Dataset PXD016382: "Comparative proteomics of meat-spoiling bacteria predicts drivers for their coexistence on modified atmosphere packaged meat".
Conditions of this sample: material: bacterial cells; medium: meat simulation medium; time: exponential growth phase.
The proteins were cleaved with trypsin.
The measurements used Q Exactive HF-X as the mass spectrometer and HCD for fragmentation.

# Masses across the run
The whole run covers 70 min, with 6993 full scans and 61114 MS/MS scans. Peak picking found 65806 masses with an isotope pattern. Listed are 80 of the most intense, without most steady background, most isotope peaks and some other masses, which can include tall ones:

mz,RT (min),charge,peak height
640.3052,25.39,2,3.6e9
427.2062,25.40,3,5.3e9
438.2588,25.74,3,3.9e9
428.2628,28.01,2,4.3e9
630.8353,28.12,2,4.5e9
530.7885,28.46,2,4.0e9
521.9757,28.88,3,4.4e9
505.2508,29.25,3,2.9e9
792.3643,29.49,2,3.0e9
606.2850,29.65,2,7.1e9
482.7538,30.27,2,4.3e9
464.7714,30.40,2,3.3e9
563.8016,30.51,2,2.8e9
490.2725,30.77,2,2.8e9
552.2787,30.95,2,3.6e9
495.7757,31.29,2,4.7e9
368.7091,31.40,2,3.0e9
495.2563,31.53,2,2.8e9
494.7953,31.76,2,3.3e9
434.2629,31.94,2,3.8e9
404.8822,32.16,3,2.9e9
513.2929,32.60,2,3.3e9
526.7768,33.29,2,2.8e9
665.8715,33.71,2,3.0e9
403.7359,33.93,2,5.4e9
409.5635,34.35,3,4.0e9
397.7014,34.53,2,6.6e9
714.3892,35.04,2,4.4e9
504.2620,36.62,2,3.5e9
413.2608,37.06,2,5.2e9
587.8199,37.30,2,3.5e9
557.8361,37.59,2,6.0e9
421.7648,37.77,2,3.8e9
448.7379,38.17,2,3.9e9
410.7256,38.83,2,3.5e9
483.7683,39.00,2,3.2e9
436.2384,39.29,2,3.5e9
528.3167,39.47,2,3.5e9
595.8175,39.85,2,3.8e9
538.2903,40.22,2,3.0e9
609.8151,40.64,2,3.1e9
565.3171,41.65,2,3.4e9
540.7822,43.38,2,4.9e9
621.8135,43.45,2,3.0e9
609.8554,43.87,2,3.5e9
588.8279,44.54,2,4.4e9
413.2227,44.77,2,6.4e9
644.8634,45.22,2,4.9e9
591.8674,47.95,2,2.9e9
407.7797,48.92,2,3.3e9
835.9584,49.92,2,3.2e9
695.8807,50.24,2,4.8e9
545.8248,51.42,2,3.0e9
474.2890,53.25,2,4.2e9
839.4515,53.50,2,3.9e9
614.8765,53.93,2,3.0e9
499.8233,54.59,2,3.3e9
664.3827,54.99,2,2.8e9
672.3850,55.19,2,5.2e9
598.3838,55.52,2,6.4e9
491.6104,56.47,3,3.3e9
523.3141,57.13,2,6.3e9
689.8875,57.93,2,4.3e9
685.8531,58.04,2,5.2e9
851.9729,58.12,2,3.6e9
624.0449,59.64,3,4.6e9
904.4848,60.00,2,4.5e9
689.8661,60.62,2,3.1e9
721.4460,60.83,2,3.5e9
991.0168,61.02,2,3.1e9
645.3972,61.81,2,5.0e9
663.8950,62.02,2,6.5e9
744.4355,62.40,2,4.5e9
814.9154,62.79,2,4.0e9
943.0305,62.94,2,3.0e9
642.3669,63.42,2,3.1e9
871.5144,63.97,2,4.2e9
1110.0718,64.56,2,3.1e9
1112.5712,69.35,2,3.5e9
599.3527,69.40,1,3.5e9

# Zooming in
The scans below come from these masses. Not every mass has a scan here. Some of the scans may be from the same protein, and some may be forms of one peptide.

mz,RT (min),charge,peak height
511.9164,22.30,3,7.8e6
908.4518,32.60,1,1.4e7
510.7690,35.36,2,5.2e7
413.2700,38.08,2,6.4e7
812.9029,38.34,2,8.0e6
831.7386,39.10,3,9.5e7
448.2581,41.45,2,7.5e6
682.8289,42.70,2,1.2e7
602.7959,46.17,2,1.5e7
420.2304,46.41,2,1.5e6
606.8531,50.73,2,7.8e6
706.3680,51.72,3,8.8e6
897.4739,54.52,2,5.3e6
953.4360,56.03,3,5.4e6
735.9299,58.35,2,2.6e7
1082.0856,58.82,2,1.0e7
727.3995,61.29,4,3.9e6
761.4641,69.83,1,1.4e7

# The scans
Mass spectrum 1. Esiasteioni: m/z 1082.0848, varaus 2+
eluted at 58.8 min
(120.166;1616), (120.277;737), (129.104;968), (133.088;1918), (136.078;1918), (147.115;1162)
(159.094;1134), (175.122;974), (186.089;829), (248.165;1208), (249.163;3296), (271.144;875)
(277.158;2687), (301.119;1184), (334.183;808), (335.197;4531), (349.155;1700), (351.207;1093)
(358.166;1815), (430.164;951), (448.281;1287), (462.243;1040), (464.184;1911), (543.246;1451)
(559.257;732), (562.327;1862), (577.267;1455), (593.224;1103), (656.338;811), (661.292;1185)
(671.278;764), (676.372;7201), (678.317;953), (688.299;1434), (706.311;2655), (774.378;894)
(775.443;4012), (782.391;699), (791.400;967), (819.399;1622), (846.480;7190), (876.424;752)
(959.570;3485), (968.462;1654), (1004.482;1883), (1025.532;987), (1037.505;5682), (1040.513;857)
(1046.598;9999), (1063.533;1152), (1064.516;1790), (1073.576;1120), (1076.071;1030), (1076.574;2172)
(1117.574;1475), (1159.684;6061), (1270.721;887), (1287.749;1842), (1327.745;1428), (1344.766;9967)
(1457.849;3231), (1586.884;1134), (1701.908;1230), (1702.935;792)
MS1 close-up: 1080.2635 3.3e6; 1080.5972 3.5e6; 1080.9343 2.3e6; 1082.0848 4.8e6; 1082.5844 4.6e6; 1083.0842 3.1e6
Assignment: IYGQDELGQLSLAVNNLSTK, probability 99%
Source protein: histidine kinase (walK, A0A5E9H107)
Fragment annotation: 1046.598: y10 | 1344.766: y13 | 676.372: y6 | 846.480: y8 | 1159.684: y11 | 335.197: y3 | 775.443: y7 | 959.570: y9 | 249.163: a2 | 1457.849: y14 | 277.158: b2 | 706.311: b6 | 136.078: Y immonium | 464.184: int(YGQD) | 1004.482: b9 | 562.327: y5 | 1287.749: y12 | 358.166: int(DEL) | 349.155: int(YGQ) | 819.399: b7 | 1117.574: b10 | 577.267: b5 | 688.299: b6-H2O | 1327.745: y13-NH3 | 448.281: y4 | 1701.908: y16 | 248.165: y2 | 301.119: int(GQD) | 147.115: y1 | 1586.884: y15 | 1073.576: parent-NH3++ | 462.243: b4 | 1025.532: y19++ | 129.104: y1-H2O | 791.400: a7 | 678.317: a6 | 430.164: int(GQDE) | 1270.721: y12-NH3 | 186.089: int(GQ) | 334.183: b3 | 876.424: b8 | 559.257: b5-H2O

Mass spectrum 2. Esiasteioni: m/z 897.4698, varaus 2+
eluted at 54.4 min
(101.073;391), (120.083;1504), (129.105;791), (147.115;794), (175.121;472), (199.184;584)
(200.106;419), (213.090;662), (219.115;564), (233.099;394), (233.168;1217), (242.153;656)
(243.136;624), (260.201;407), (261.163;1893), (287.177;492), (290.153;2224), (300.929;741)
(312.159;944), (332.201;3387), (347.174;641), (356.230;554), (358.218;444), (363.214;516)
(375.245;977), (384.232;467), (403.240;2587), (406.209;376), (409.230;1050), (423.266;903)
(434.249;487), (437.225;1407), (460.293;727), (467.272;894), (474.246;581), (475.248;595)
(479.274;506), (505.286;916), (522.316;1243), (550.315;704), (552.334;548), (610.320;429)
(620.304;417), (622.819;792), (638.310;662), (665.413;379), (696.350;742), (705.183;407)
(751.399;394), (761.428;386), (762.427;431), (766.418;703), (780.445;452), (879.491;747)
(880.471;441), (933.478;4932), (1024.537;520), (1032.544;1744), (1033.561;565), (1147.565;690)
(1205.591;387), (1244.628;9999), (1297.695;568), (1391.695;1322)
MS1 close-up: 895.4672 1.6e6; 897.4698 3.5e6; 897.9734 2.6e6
Assignment: IFAAFPDVPSSSDIATR, probability 99%
Source protein: Acetyl xylan esterase domain-containing protein (CKN69_05145, A0A7Z8CZ67)
Fragment annotation: 1244.628: y12 | 933.478: y9 | 332.201: b3 | 403.240: b4 | 290.153: int(FAA) | 261.163: b2 | 1032.544: y10 | 120.083: F immonium | 437.225: int(FAAF) | 1391.695: y13 | 522.316: a5 | 233.168: a2 | 375.245: a4 | 312.159: int(PDV) | 622.819: y12++ | 696.350: y13++ | 460.293: y4 | 550.315: b5 | 1147.565: y11 | 213.090: int(PD) | 219.115: int(FA) | 175.121: y1

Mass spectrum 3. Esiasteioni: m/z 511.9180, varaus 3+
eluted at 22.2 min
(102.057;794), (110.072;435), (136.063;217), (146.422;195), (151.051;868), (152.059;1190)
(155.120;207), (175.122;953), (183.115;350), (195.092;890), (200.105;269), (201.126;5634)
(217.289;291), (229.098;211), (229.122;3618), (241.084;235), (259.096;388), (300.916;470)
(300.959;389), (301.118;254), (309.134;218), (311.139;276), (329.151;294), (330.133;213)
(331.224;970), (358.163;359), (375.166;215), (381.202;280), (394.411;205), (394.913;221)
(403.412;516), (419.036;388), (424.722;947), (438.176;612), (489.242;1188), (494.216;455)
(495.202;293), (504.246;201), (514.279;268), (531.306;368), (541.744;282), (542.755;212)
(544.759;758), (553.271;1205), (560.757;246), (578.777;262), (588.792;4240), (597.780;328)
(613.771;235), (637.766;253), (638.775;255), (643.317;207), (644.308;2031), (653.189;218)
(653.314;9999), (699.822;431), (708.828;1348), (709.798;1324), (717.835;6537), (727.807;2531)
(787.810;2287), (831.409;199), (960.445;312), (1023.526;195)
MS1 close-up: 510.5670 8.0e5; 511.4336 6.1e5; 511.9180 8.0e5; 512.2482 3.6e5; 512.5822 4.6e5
Assignment: VEEAQESTEAERR, probability 99%
Source protein: histidine kinase (walK, A0A5E9H107)
Fragment annotation: 653.314: y11++ | 717.835: y12++ | 201.126: a2 | 588.792: y10++ | 229.122: b2 | 644.308: y11-H2O++ | 708.828: y12-H2O++ | 553.271: y9++ | 489.242: y8++ | 331.224: y2 | 175.122: y1 | 424.722: y7++ | 102.057: E immonium | 544.759: y9-NH3++ | 259.096: int(EE) | 531.306: y4 | 358.163: b3 | 960.445: y8-NH3 | 329.151: int(EAQ) | 381.202: y6++ | 311.139: int(EAQ-H2O) | 200.105: int(AQ) | 514.279: y4-NH3 | 241.084: int(EE-H2O) | 330.133: int(EEA) | 643.317: y5-NH3 | 831.409: y7-NH3

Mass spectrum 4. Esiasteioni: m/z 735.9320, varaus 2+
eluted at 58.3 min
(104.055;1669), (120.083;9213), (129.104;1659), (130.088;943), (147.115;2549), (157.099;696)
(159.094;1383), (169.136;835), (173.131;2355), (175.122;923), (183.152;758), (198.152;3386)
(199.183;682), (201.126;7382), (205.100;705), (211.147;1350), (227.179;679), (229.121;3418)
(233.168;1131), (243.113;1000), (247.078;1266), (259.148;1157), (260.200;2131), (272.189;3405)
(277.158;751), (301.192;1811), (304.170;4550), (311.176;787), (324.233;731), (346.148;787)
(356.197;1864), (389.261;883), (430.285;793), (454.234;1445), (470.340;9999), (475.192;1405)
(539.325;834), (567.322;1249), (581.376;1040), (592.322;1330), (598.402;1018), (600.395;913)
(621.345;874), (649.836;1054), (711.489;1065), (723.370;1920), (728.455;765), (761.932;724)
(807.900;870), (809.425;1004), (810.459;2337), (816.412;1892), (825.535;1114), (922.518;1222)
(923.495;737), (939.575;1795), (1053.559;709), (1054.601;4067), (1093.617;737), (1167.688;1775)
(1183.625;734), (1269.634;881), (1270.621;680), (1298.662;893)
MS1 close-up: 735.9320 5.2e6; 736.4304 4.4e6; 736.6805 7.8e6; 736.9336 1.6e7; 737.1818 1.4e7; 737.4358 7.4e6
Assignment: VGFLDNNLQPLLK, probability 99%
Source protein: histidine kinase (walK, A0A5E9H107)
Fragment annotation: 470.340: y4 | 120.083: F immonium | 201.126: int(LD-CO) | 304.170: b3 | 1054.601: y9 | 229.121: int(LD) | 147.115: y1 | 260.200: y2 | 356.197: int(NLQ) | 939.575: y8 | 1167.688: y10 | 129.104: a2 | 211.147: int(PL) | 825.535: y7 | 711.489: y6 | 581.376: y5-NH3 | 598.402: y5 | 130.088: y1-NH3 | 183.152: int(PL-CO) | 324.233: int(PLL) | 205.100: int(GF) | 157.099: b2 | 199.183: int(LL-CO) | 227.179: int(LL)

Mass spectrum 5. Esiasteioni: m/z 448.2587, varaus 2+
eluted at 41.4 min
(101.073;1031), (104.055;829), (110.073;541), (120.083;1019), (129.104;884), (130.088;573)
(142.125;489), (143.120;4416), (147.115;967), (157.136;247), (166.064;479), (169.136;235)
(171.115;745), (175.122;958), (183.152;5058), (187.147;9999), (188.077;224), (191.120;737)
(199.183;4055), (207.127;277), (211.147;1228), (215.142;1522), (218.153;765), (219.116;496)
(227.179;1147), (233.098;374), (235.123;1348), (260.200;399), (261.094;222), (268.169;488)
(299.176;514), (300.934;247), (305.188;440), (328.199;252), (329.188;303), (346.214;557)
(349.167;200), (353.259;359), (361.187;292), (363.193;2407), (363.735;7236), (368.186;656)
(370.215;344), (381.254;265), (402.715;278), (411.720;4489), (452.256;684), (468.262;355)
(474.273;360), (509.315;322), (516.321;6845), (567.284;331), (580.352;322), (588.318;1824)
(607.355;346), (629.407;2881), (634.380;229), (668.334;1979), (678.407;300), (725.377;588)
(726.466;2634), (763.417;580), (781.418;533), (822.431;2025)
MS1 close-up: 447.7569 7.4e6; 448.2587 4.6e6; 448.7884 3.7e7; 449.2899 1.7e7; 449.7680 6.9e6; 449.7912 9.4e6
Assignment: LLTDFSAK picked at isotope +1, probability 90%
Source protein: histidine kinase (walK, A0A5E9H107)
Fragment annotation: 199.183: a2 | 668.334: y6 | 227.179: b2 | 120.083: F immonium | 147.115: y1 | 129.104: y1-H2O | 218.153: y2 | 452.256: y4 | 130.088: y1-NH3 | 781.418: y7 | 305.188: y3 | 567.284: y5

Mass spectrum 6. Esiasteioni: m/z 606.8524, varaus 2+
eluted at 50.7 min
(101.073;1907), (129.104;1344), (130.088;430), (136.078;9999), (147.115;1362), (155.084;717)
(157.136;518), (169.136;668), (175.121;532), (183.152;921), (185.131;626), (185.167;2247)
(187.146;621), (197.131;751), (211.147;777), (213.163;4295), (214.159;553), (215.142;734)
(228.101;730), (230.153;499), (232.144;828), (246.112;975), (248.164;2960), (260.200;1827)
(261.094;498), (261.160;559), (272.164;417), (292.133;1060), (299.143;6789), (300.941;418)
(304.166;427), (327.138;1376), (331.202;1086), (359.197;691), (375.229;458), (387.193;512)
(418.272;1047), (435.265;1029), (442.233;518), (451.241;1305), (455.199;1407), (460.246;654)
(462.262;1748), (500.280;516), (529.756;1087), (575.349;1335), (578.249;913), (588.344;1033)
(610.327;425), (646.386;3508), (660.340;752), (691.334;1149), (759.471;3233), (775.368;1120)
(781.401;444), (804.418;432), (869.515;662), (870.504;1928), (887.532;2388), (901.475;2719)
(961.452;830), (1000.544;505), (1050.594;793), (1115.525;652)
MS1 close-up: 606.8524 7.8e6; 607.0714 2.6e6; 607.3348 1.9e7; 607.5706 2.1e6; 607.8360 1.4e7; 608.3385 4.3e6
Assignment: LVVPIISDDNK, probability 99%
Source protein: histidine kinase (walK, A0A5E9H107)
Fragment annotation: 213.163: b2 | 901.475: y8 | 185.167: a2 | 147.115: y1 | 129.104: y1-H2O | 451.241: y8++ | 691.334: y6 | 578.249: y5 | 261.160: y2 | 442.233: y8-H2O++ | 1000.544: y9 | 804.418: y7 | 130.088: y1-NH3
Probably mixed in: YYQIALSDLK, charge 2, m/z 607.33; its peaks: 260.200: y2 | 327.138: b2 | 375.229: y3 | 455.199: b3 | 462.262: y4 | 575.349: y5 | 646.386: y6 | 759.471: y7 | 887.532: y8 | 1050.594: y9

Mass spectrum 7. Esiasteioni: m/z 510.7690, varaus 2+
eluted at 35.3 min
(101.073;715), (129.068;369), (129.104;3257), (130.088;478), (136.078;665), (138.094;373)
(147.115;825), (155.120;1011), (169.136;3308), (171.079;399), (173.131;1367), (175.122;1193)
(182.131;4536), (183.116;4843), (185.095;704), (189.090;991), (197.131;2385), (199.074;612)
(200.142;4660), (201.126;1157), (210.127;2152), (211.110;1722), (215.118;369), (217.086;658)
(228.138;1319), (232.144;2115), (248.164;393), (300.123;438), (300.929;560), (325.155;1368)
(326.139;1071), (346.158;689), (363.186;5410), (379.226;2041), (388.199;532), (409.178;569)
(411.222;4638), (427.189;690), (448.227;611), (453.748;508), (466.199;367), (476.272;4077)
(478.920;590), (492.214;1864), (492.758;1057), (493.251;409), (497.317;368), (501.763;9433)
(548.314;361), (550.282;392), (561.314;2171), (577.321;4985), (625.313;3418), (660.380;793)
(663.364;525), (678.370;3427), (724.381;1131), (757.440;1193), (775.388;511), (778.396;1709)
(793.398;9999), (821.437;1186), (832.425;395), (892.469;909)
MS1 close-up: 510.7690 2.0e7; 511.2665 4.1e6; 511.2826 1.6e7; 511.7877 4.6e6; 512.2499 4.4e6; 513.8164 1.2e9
Assignment: QVDTTIMGR, probability 99%
Source protein: Dihydrofolate reductase family protein (MX635_13145, A0AAW8RGM6)
Fragment annotation: 793.398: y7 | 501.763: parent-H2O++ | 363.186: y3 | 577.321: y5 | 200.142: a2 | 476.272: y4 | 678.370: y6 | 210.127: b2-H2O | 232.144: y2 | 211.110: b2-NH3 | 325.155: b3-H2O | 228.138: b2 | 175.122: y1 | 326.139: b3-NH3 | 189.090: int(DT-CO) | 892.469: y8 | 101.073: a1 | 427.189: b4-NH3 | 346.158: y3-NH3 | 217.086: int(DT) | 199.074: int(DT-H2O) | 388.199: y7-H2O++ | 775.388: y7-H2O | 215.118: y2-NH3

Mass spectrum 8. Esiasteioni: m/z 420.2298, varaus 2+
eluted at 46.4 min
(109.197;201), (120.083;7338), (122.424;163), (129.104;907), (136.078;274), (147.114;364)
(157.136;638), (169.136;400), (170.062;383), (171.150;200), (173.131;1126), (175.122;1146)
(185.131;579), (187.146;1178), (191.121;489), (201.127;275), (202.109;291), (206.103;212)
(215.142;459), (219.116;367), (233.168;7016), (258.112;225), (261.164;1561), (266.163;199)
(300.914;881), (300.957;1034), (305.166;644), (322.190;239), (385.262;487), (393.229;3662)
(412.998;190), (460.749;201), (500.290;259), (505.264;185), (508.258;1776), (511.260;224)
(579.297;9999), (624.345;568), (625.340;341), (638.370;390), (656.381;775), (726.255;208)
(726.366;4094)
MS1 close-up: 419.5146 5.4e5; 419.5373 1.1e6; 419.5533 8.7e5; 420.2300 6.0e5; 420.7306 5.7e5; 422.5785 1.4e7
Assignment: LFADAFR, probability 99%
Source protein: Acetyl xylan esterase domain-containing protein (CKN69_05145, A0A7Z8CZ67)
Fragment annotation: 579.297: y5 | 120.083: F immonium | 233.168: a2 | 726.366: y6 | 393.229: y3 | 508.258: y4 | 261.164: b2 | 175.122: y1 | 305.166: y2-NH3 | 191.121: int(FA-CO) | 219.116: int(FA) | 322.190: y2 | 258.112: int(ADA)

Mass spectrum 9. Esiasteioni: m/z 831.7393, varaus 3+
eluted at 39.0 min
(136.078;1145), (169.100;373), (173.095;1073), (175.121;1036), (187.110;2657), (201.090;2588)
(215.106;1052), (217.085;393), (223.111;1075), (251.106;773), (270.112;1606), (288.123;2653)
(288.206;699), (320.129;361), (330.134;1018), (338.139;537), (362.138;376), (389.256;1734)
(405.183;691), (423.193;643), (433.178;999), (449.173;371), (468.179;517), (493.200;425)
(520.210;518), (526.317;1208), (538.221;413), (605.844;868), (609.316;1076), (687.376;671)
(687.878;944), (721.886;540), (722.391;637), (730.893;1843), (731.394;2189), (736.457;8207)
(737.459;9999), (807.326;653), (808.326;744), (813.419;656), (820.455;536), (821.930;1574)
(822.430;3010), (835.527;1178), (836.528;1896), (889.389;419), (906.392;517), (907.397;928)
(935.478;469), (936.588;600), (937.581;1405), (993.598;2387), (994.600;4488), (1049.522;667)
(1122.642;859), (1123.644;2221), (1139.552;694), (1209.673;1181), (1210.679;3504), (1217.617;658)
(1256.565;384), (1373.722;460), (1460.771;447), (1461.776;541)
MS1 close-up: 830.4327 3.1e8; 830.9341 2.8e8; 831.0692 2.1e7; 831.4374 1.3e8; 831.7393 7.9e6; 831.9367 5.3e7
Assignment: not identified

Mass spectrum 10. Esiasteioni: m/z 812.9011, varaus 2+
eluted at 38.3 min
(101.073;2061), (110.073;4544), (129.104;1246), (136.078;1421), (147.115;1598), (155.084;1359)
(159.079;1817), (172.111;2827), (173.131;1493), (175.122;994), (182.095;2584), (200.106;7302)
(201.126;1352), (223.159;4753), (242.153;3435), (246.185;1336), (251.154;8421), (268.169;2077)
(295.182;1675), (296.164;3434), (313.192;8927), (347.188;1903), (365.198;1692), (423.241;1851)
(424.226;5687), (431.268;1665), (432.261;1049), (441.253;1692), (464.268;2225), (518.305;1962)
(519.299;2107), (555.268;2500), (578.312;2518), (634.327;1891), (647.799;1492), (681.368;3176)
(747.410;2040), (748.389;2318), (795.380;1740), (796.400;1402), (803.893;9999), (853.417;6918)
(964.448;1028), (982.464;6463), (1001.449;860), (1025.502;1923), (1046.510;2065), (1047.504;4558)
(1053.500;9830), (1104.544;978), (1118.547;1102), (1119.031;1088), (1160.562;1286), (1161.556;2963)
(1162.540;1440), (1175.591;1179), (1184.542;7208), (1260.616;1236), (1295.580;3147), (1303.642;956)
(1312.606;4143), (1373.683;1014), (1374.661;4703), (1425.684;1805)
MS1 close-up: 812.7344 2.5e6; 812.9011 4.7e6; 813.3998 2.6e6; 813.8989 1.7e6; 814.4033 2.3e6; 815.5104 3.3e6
Assignment: QAIQMAEGDYSGQVK, probability 99%
Source protein: histidine kinase (walK, A0A5E9H107)
Fragment annotation: 803.893: parent-H2O++ | 1053.500: y10 | 313.192: b3 | 200.106: b2 | 1184.542: y11 | 853.417: y8 | 982.464: y9 | 424.226: b4-NH3 | 1312.606: y12 | 242.153: int(IQ) | 296.164: b3-NH3 | 681.368: y6 | 1295.580: y12-NH3 | 172.111: a2 | 182.095: b2-H2O | 555.268: b5-NH3 | 101.073: a1 | 518.305: y5 | 423.241: b4-H2O | 1425.684: y13 | 441.253: b4 | 295.182: b3-H2O | 431.268: y4 | 147.115: y1 | 647.799: y12-H2O++ | 136.078: Y immonium | 796.400: y7 | 246.185: y2 | 129.104: y1-H2O | 964.448: y9-H2O
Probably mixed in: HLNVNPSNSSWVNR, charge 2, m/z 812.42; its peaks: 175.122: y1 | 251.154: b2 | 365.198: b3 | 464.268: b4 | 578.312: b5 | 748.389: y6 | 1046.510: y9 | 1160.562: y10 | 1373.683: y12

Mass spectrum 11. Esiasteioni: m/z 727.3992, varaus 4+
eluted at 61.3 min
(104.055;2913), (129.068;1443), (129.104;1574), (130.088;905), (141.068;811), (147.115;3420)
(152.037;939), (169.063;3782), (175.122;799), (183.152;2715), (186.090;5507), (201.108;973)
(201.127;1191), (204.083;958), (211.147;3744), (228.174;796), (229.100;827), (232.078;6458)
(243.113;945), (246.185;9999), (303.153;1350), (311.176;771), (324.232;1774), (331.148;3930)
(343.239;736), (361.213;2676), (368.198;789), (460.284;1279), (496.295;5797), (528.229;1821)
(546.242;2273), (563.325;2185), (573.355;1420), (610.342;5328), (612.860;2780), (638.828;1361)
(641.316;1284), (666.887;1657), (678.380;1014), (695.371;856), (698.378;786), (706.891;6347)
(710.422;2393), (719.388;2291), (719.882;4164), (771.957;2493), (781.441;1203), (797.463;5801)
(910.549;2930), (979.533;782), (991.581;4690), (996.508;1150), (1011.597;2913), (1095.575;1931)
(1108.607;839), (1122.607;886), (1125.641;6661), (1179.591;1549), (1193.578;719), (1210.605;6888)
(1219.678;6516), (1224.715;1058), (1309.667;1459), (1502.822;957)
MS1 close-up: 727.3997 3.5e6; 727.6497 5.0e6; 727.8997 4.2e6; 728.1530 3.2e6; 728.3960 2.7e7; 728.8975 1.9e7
Assignment: GQGGLTGDAHPYPIPLLPMPIAHGLLDR, probability 90%
Source protein: Acetyl xylan esterase domain-containing protein (CKN69_05145, A0A7Z8CZ67)
Fragment annotation: 1219.678: y11 | 496.295: y9++ | 186.090: b2 | 610.342: y11++ | 991.581: y9 | 169.063: b2-NH3 | 104.055: M immonium | 771.957: y14++ | 324.232: int(IPL) | 666.887: y12++ | 781.441: y7 | 243.113: b3 | 175.122: y1

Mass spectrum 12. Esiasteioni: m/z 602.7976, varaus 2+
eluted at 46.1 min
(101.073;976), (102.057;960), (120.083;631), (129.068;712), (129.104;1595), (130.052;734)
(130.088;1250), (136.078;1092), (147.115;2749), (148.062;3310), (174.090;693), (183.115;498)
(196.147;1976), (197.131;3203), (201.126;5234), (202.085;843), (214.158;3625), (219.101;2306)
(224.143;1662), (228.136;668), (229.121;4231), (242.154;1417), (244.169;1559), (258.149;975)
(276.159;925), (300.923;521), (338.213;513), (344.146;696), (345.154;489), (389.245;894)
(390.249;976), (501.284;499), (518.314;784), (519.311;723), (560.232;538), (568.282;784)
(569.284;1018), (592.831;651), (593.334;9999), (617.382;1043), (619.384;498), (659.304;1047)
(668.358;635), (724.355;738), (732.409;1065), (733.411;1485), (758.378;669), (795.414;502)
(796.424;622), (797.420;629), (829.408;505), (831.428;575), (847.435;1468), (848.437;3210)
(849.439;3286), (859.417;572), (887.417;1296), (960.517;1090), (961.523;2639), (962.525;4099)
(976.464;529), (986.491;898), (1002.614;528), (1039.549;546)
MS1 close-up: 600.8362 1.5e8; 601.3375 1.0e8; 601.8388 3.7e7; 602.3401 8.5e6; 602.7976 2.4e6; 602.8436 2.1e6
Assignment: DLVQMHYVAE, probability 99%
Source protein: Dihydrofolate reductase family protein (MX635_13145, A0AAW8RGM6)
Fragment annotation: 201.126: a2 | 229.121: b2 | 148.062: y1 | 219.101: y2 | 887.417: b7 | 136.078: Y immonium | 569.284: b5-H2O | 101.073: Q immonium | 102.057: E immonium | 986.491: b8 | 724.355: b6 | 130.052: y1-H2O | 560.232: int(QMHY) | 976.464: y8

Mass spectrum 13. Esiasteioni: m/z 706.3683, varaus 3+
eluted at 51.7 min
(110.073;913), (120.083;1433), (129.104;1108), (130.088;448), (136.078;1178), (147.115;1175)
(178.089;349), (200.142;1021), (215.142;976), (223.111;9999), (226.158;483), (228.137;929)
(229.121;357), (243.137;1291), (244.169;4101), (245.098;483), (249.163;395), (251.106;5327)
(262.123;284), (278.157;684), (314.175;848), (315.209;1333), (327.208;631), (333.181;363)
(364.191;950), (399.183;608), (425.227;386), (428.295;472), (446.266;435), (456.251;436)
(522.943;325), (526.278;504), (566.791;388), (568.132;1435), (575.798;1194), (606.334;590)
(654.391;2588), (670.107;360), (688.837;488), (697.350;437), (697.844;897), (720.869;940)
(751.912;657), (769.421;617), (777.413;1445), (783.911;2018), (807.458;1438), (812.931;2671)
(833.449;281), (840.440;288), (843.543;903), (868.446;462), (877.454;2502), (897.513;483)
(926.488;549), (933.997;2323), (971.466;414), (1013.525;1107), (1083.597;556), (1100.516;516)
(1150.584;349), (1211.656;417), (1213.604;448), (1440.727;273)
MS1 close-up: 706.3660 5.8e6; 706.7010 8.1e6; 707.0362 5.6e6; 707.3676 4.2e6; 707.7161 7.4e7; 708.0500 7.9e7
Assignment: SYLEALNDGAWKDPEIAPK, probability 99%
Source protein: histidine kinase (walK, A0A5E9H107)
Fragment annotation: 223.111: a2 | 251.106: b2 | 244.169: y2 | 812.931: y15++ | 654.391: y6 | 877.454: y16++ | 933.997: y17++ | 777.413: y14++ | 315.209: y3 | 243.137: int(LE) | 136.078: Y immonium | 147.115: y1 | 129.104: y1-H2O | 200.142: int(LN-CO) | 215.142: int(LE-CO) | 364.191: b3 | 720.869: y13++ | 228.137: int(LN) | 314.175: int(LEA) | 769.421: y7 | 606.334: y11++ | 1083.597: y9 | 897.513: y8 | 226.158: y2-H2O | 428.295: y4 | 868.446: y16-H2O++ | 130.088: y1-NH3 | 1211.656: y11 | 1440.727: y13
Probably mixed in: FNHSTWLTFMK, charge 2, m/z 706.36; its peaks: 262.123: b2 | 278.157: y2 | 399.183: b3 | 425.227: y3 | 526.278: y4 | 926.488: y7 | 1013.525: y8 | 1150.584: y9

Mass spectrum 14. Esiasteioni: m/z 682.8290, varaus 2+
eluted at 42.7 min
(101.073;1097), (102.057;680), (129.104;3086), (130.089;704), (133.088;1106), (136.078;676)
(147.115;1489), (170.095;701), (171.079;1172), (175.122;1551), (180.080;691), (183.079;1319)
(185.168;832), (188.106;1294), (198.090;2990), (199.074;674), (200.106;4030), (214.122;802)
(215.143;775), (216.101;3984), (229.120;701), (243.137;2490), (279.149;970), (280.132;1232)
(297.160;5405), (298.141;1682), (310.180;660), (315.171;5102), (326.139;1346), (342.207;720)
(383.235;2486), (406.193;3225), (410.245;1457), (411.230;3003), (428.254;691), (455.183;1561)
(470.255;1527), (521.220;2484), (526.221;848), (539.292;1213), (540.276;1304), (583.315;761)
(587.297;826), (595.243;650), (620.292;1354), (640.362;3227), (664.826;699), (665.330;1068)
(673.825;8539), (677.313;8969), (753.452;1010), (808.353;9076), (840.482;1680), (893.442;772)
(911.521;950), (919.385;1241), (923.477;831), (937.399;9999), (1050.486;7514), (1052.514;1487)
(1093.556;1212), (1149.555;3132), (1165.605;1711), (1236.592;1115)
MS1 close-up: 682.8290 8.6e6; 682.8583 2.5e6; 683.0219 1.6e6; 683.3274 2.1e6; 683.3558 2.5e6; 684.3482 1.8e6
Assignment: QSVIEMGVDC[Carbamidomethyl]AR, probability 99%
Source protein: LacI family transcriptional regulator (CKN69_02035, A0A5F0N5K4)
Fragment annotation: 937.399: y8 | 808.353: y7 | 677.313: y6 | 673.825: parent-H2O++ | 1050.486: y9 | 297.160: b3-H2O | 315.171: b3 | 216.101: b2 | 406.193: y3 | 1149.555: y10 | 411.230: b4-NH3 | 198.090: b2-H2O | 243.137: int(IE) | 521.220: y4 | 298.141: b3-NH3 | 175.122: y1 | 410.245: b4-H2O | 620.292: y5 | 540.276: b5-NH3 | 188.106: a2 | 919.385: y8-H2O | 539.292: b5-H2O | 1236.592: y11 | 101.073: a1 | 215.143: int(IE-CO) | 342.207: int(VIE) | 428.254: b4 | 102.057: E immonium | 199.074: b2-NH3

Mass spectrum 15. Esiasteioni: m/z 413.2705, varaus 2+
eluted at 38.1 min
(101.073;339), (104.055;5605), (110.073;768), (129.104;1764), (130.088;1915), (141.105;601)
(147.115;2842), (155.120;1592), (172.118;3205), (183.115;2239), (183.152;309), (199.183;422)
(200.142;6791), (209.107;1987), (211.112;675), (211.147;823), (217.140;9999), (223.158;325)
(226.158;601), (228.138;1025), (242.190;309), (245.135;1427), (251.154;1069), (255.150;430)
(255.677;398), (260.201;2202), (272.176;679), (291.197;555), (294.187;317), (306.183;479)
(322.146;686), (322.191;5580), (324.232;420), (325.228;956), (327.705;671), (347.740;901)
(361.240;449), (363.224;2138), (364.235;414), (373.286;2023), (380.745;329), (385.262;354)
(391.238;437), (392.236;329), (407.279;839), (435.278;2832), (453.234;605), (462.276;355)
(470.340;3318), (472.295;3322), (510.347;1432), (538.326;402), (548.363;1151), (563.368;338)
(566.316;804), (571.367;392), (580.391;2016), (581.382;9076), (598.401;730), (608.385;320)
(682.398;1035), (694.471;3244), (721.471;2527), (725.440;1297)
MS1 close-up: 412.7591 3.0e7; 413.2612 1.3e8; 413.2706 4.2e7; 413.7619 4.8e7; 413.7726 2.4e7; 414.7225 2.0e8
Assignment: NIQPIIK, probability 45%; else NLQPLLK, probability 45%; else NLQPILK, probability 10%
The I/L forms fit the peaks equally well.
Source protein: histidine kinase (walK, A0A5E9H107)
Fragment annotation (top candidate): 200.142: a2 | 470.340: y4 | 147.115: y1 | 260.201: y2 | 373.286: y3 | 130.088: y1-NH3 | 129.104: y1-H2O | 228.138: b2 | 598.401: y5 | 211.112: b2-NH3 | 324.232: int(PII) | 101.073: Q immonium | 242.190: y2-H2O
Probably mixed in: MLAHLLK, charge 2, m/z 413.26; its peaks: 245.135: b2 | 453.234: b4 | 510.347: y4 | 566.316: b5 | 581.382: y5 | 694.471: y6

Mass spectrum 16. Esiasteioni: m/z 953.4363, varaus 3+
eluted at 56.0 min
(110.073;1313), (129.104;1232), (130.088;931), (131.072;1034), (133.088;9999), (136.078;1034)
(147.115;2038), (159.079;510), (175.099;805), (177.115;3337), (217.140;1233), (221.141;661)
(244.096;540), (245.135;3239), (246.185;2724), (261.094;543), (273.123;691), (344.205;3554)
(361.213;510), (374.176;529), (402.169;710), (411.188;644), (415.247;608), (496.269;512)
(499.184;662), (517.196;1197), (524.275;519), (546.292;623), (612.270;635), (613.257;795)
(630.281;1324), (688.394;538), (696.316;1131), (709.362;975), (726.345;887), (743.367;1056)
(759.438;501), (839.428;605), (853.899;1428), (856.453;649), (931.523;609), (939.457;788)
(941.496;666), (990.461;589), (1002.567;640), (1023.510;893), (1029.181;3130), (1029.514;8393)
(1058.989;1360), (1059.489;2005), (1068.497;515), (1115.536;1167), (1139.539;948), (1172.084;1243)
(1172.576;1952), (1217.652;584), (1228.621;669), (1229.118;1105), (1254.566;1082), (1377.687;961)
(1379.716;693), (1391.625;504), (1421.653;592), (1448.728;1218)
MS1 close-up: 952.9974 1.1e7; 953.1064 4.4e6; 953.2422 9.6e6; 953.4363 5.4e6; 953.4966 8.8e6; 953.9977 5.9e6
Assignment: KNGDLNWLYQTENDGDN[Deamidated]GYYAFMK picked at isotope +1, probability 25%; else KNGDLNWLYQTENDGDNGYYAFMK picked at isotope +2, probability 10%; else KNGDLNWLYQTEN[Deamidated]DGDNGYYAFMK picked at isotope +1, probability 10%
Either deamidation, or the instrument picked a heavier isotope.
Source protein: Dihydrofolate reductase family protein (MX635_13145, A0AAW8RGM6), if the peptide is right
Fragment annotation (top candidate): 147.115: y1 | 136.078: Y immonium | 130.088: y1-NH3 | 941.496: b8 | 496.269: y4

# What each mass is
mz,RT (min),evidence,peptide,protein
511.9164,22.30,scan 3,VEEAQESTEAERR,walK
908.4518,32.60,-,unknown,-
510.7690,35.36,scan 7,QVDTTIMGR,Dihydrofolate reductase family protein (A0AAW8RGM6)
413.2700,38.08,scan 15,NIQPIIK (I or L uncertain),walK
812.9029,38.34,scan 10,QAIQMAEGDYSGQVK,walK
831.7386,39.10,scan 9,unknown,-
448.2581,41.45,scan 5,LLTDFSAK picked at isotope +1,walK
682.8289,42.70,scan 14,QSVIEMGVDC[Carbamidomethyl]AR,LacI family transcriptional regulator (A0A5F0N5K4)
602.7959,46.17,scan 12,DLVQMHYVAE,Dihydrofolate reductase family protein (A0AAW8RGM6)
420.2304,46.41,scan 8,LFADAFR,Acetyl xylan esterase domain-containing protein (A0A7Z8CZ67)
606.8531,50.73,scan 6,LVVPIISDDNK,walK
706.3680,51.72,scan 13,SYLEALNDGAWKDPEIAPK,walK
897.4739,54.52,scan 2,IFAAFPDVPSSSDIATR,Acetyl xylan esterase domain-containing protein (A0A7Z8CZ67)
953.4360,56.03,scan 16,KNGDLNWLYQTENDGDN[Deamidated]GYYAFMK picked at isotope +1 (only a guess),"Dihydrofolate reductase family protein (A0AAW8RGM6), if the peptide is right"
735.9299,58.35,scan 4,VGFLDNNLQPLLK,walK
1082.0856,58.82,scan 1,IYGQDELGQLSLAVNNLSTK,walK
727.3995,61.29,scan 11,GQGGLTGDAHPYPIPLLPMPIAHGLLDR,Acetyl xylan esterase domain-containing protein (A0A7Z8CZ67)
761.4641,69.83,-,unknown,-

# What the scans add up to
- Scans 1, 3, 4, 5, 6, 10, 13 and 15: 8 peptides of histidine kinase (walK, A0A5E9H107). These scans cover residues 54-66, 80-87, 147-157, 214-261 and 395-413 of its 611 residues.
- Scans 2, 8 and 11: 3 peptides of Acetyl xylan esterase domain-containing protein (CKN69_05145, A0A7Z8CZ67). These scans cover residues 111-138, 146-152 and 191-207 of its 316 residues.
- Scans 7 and 12: 2 peptides of Dihydrofolate reductase family protein (MX635_13145, A0AAW8RGM6). These scans cover residues 44-52 and 165-174 of its 174 residues. Scan 16 may belong here too.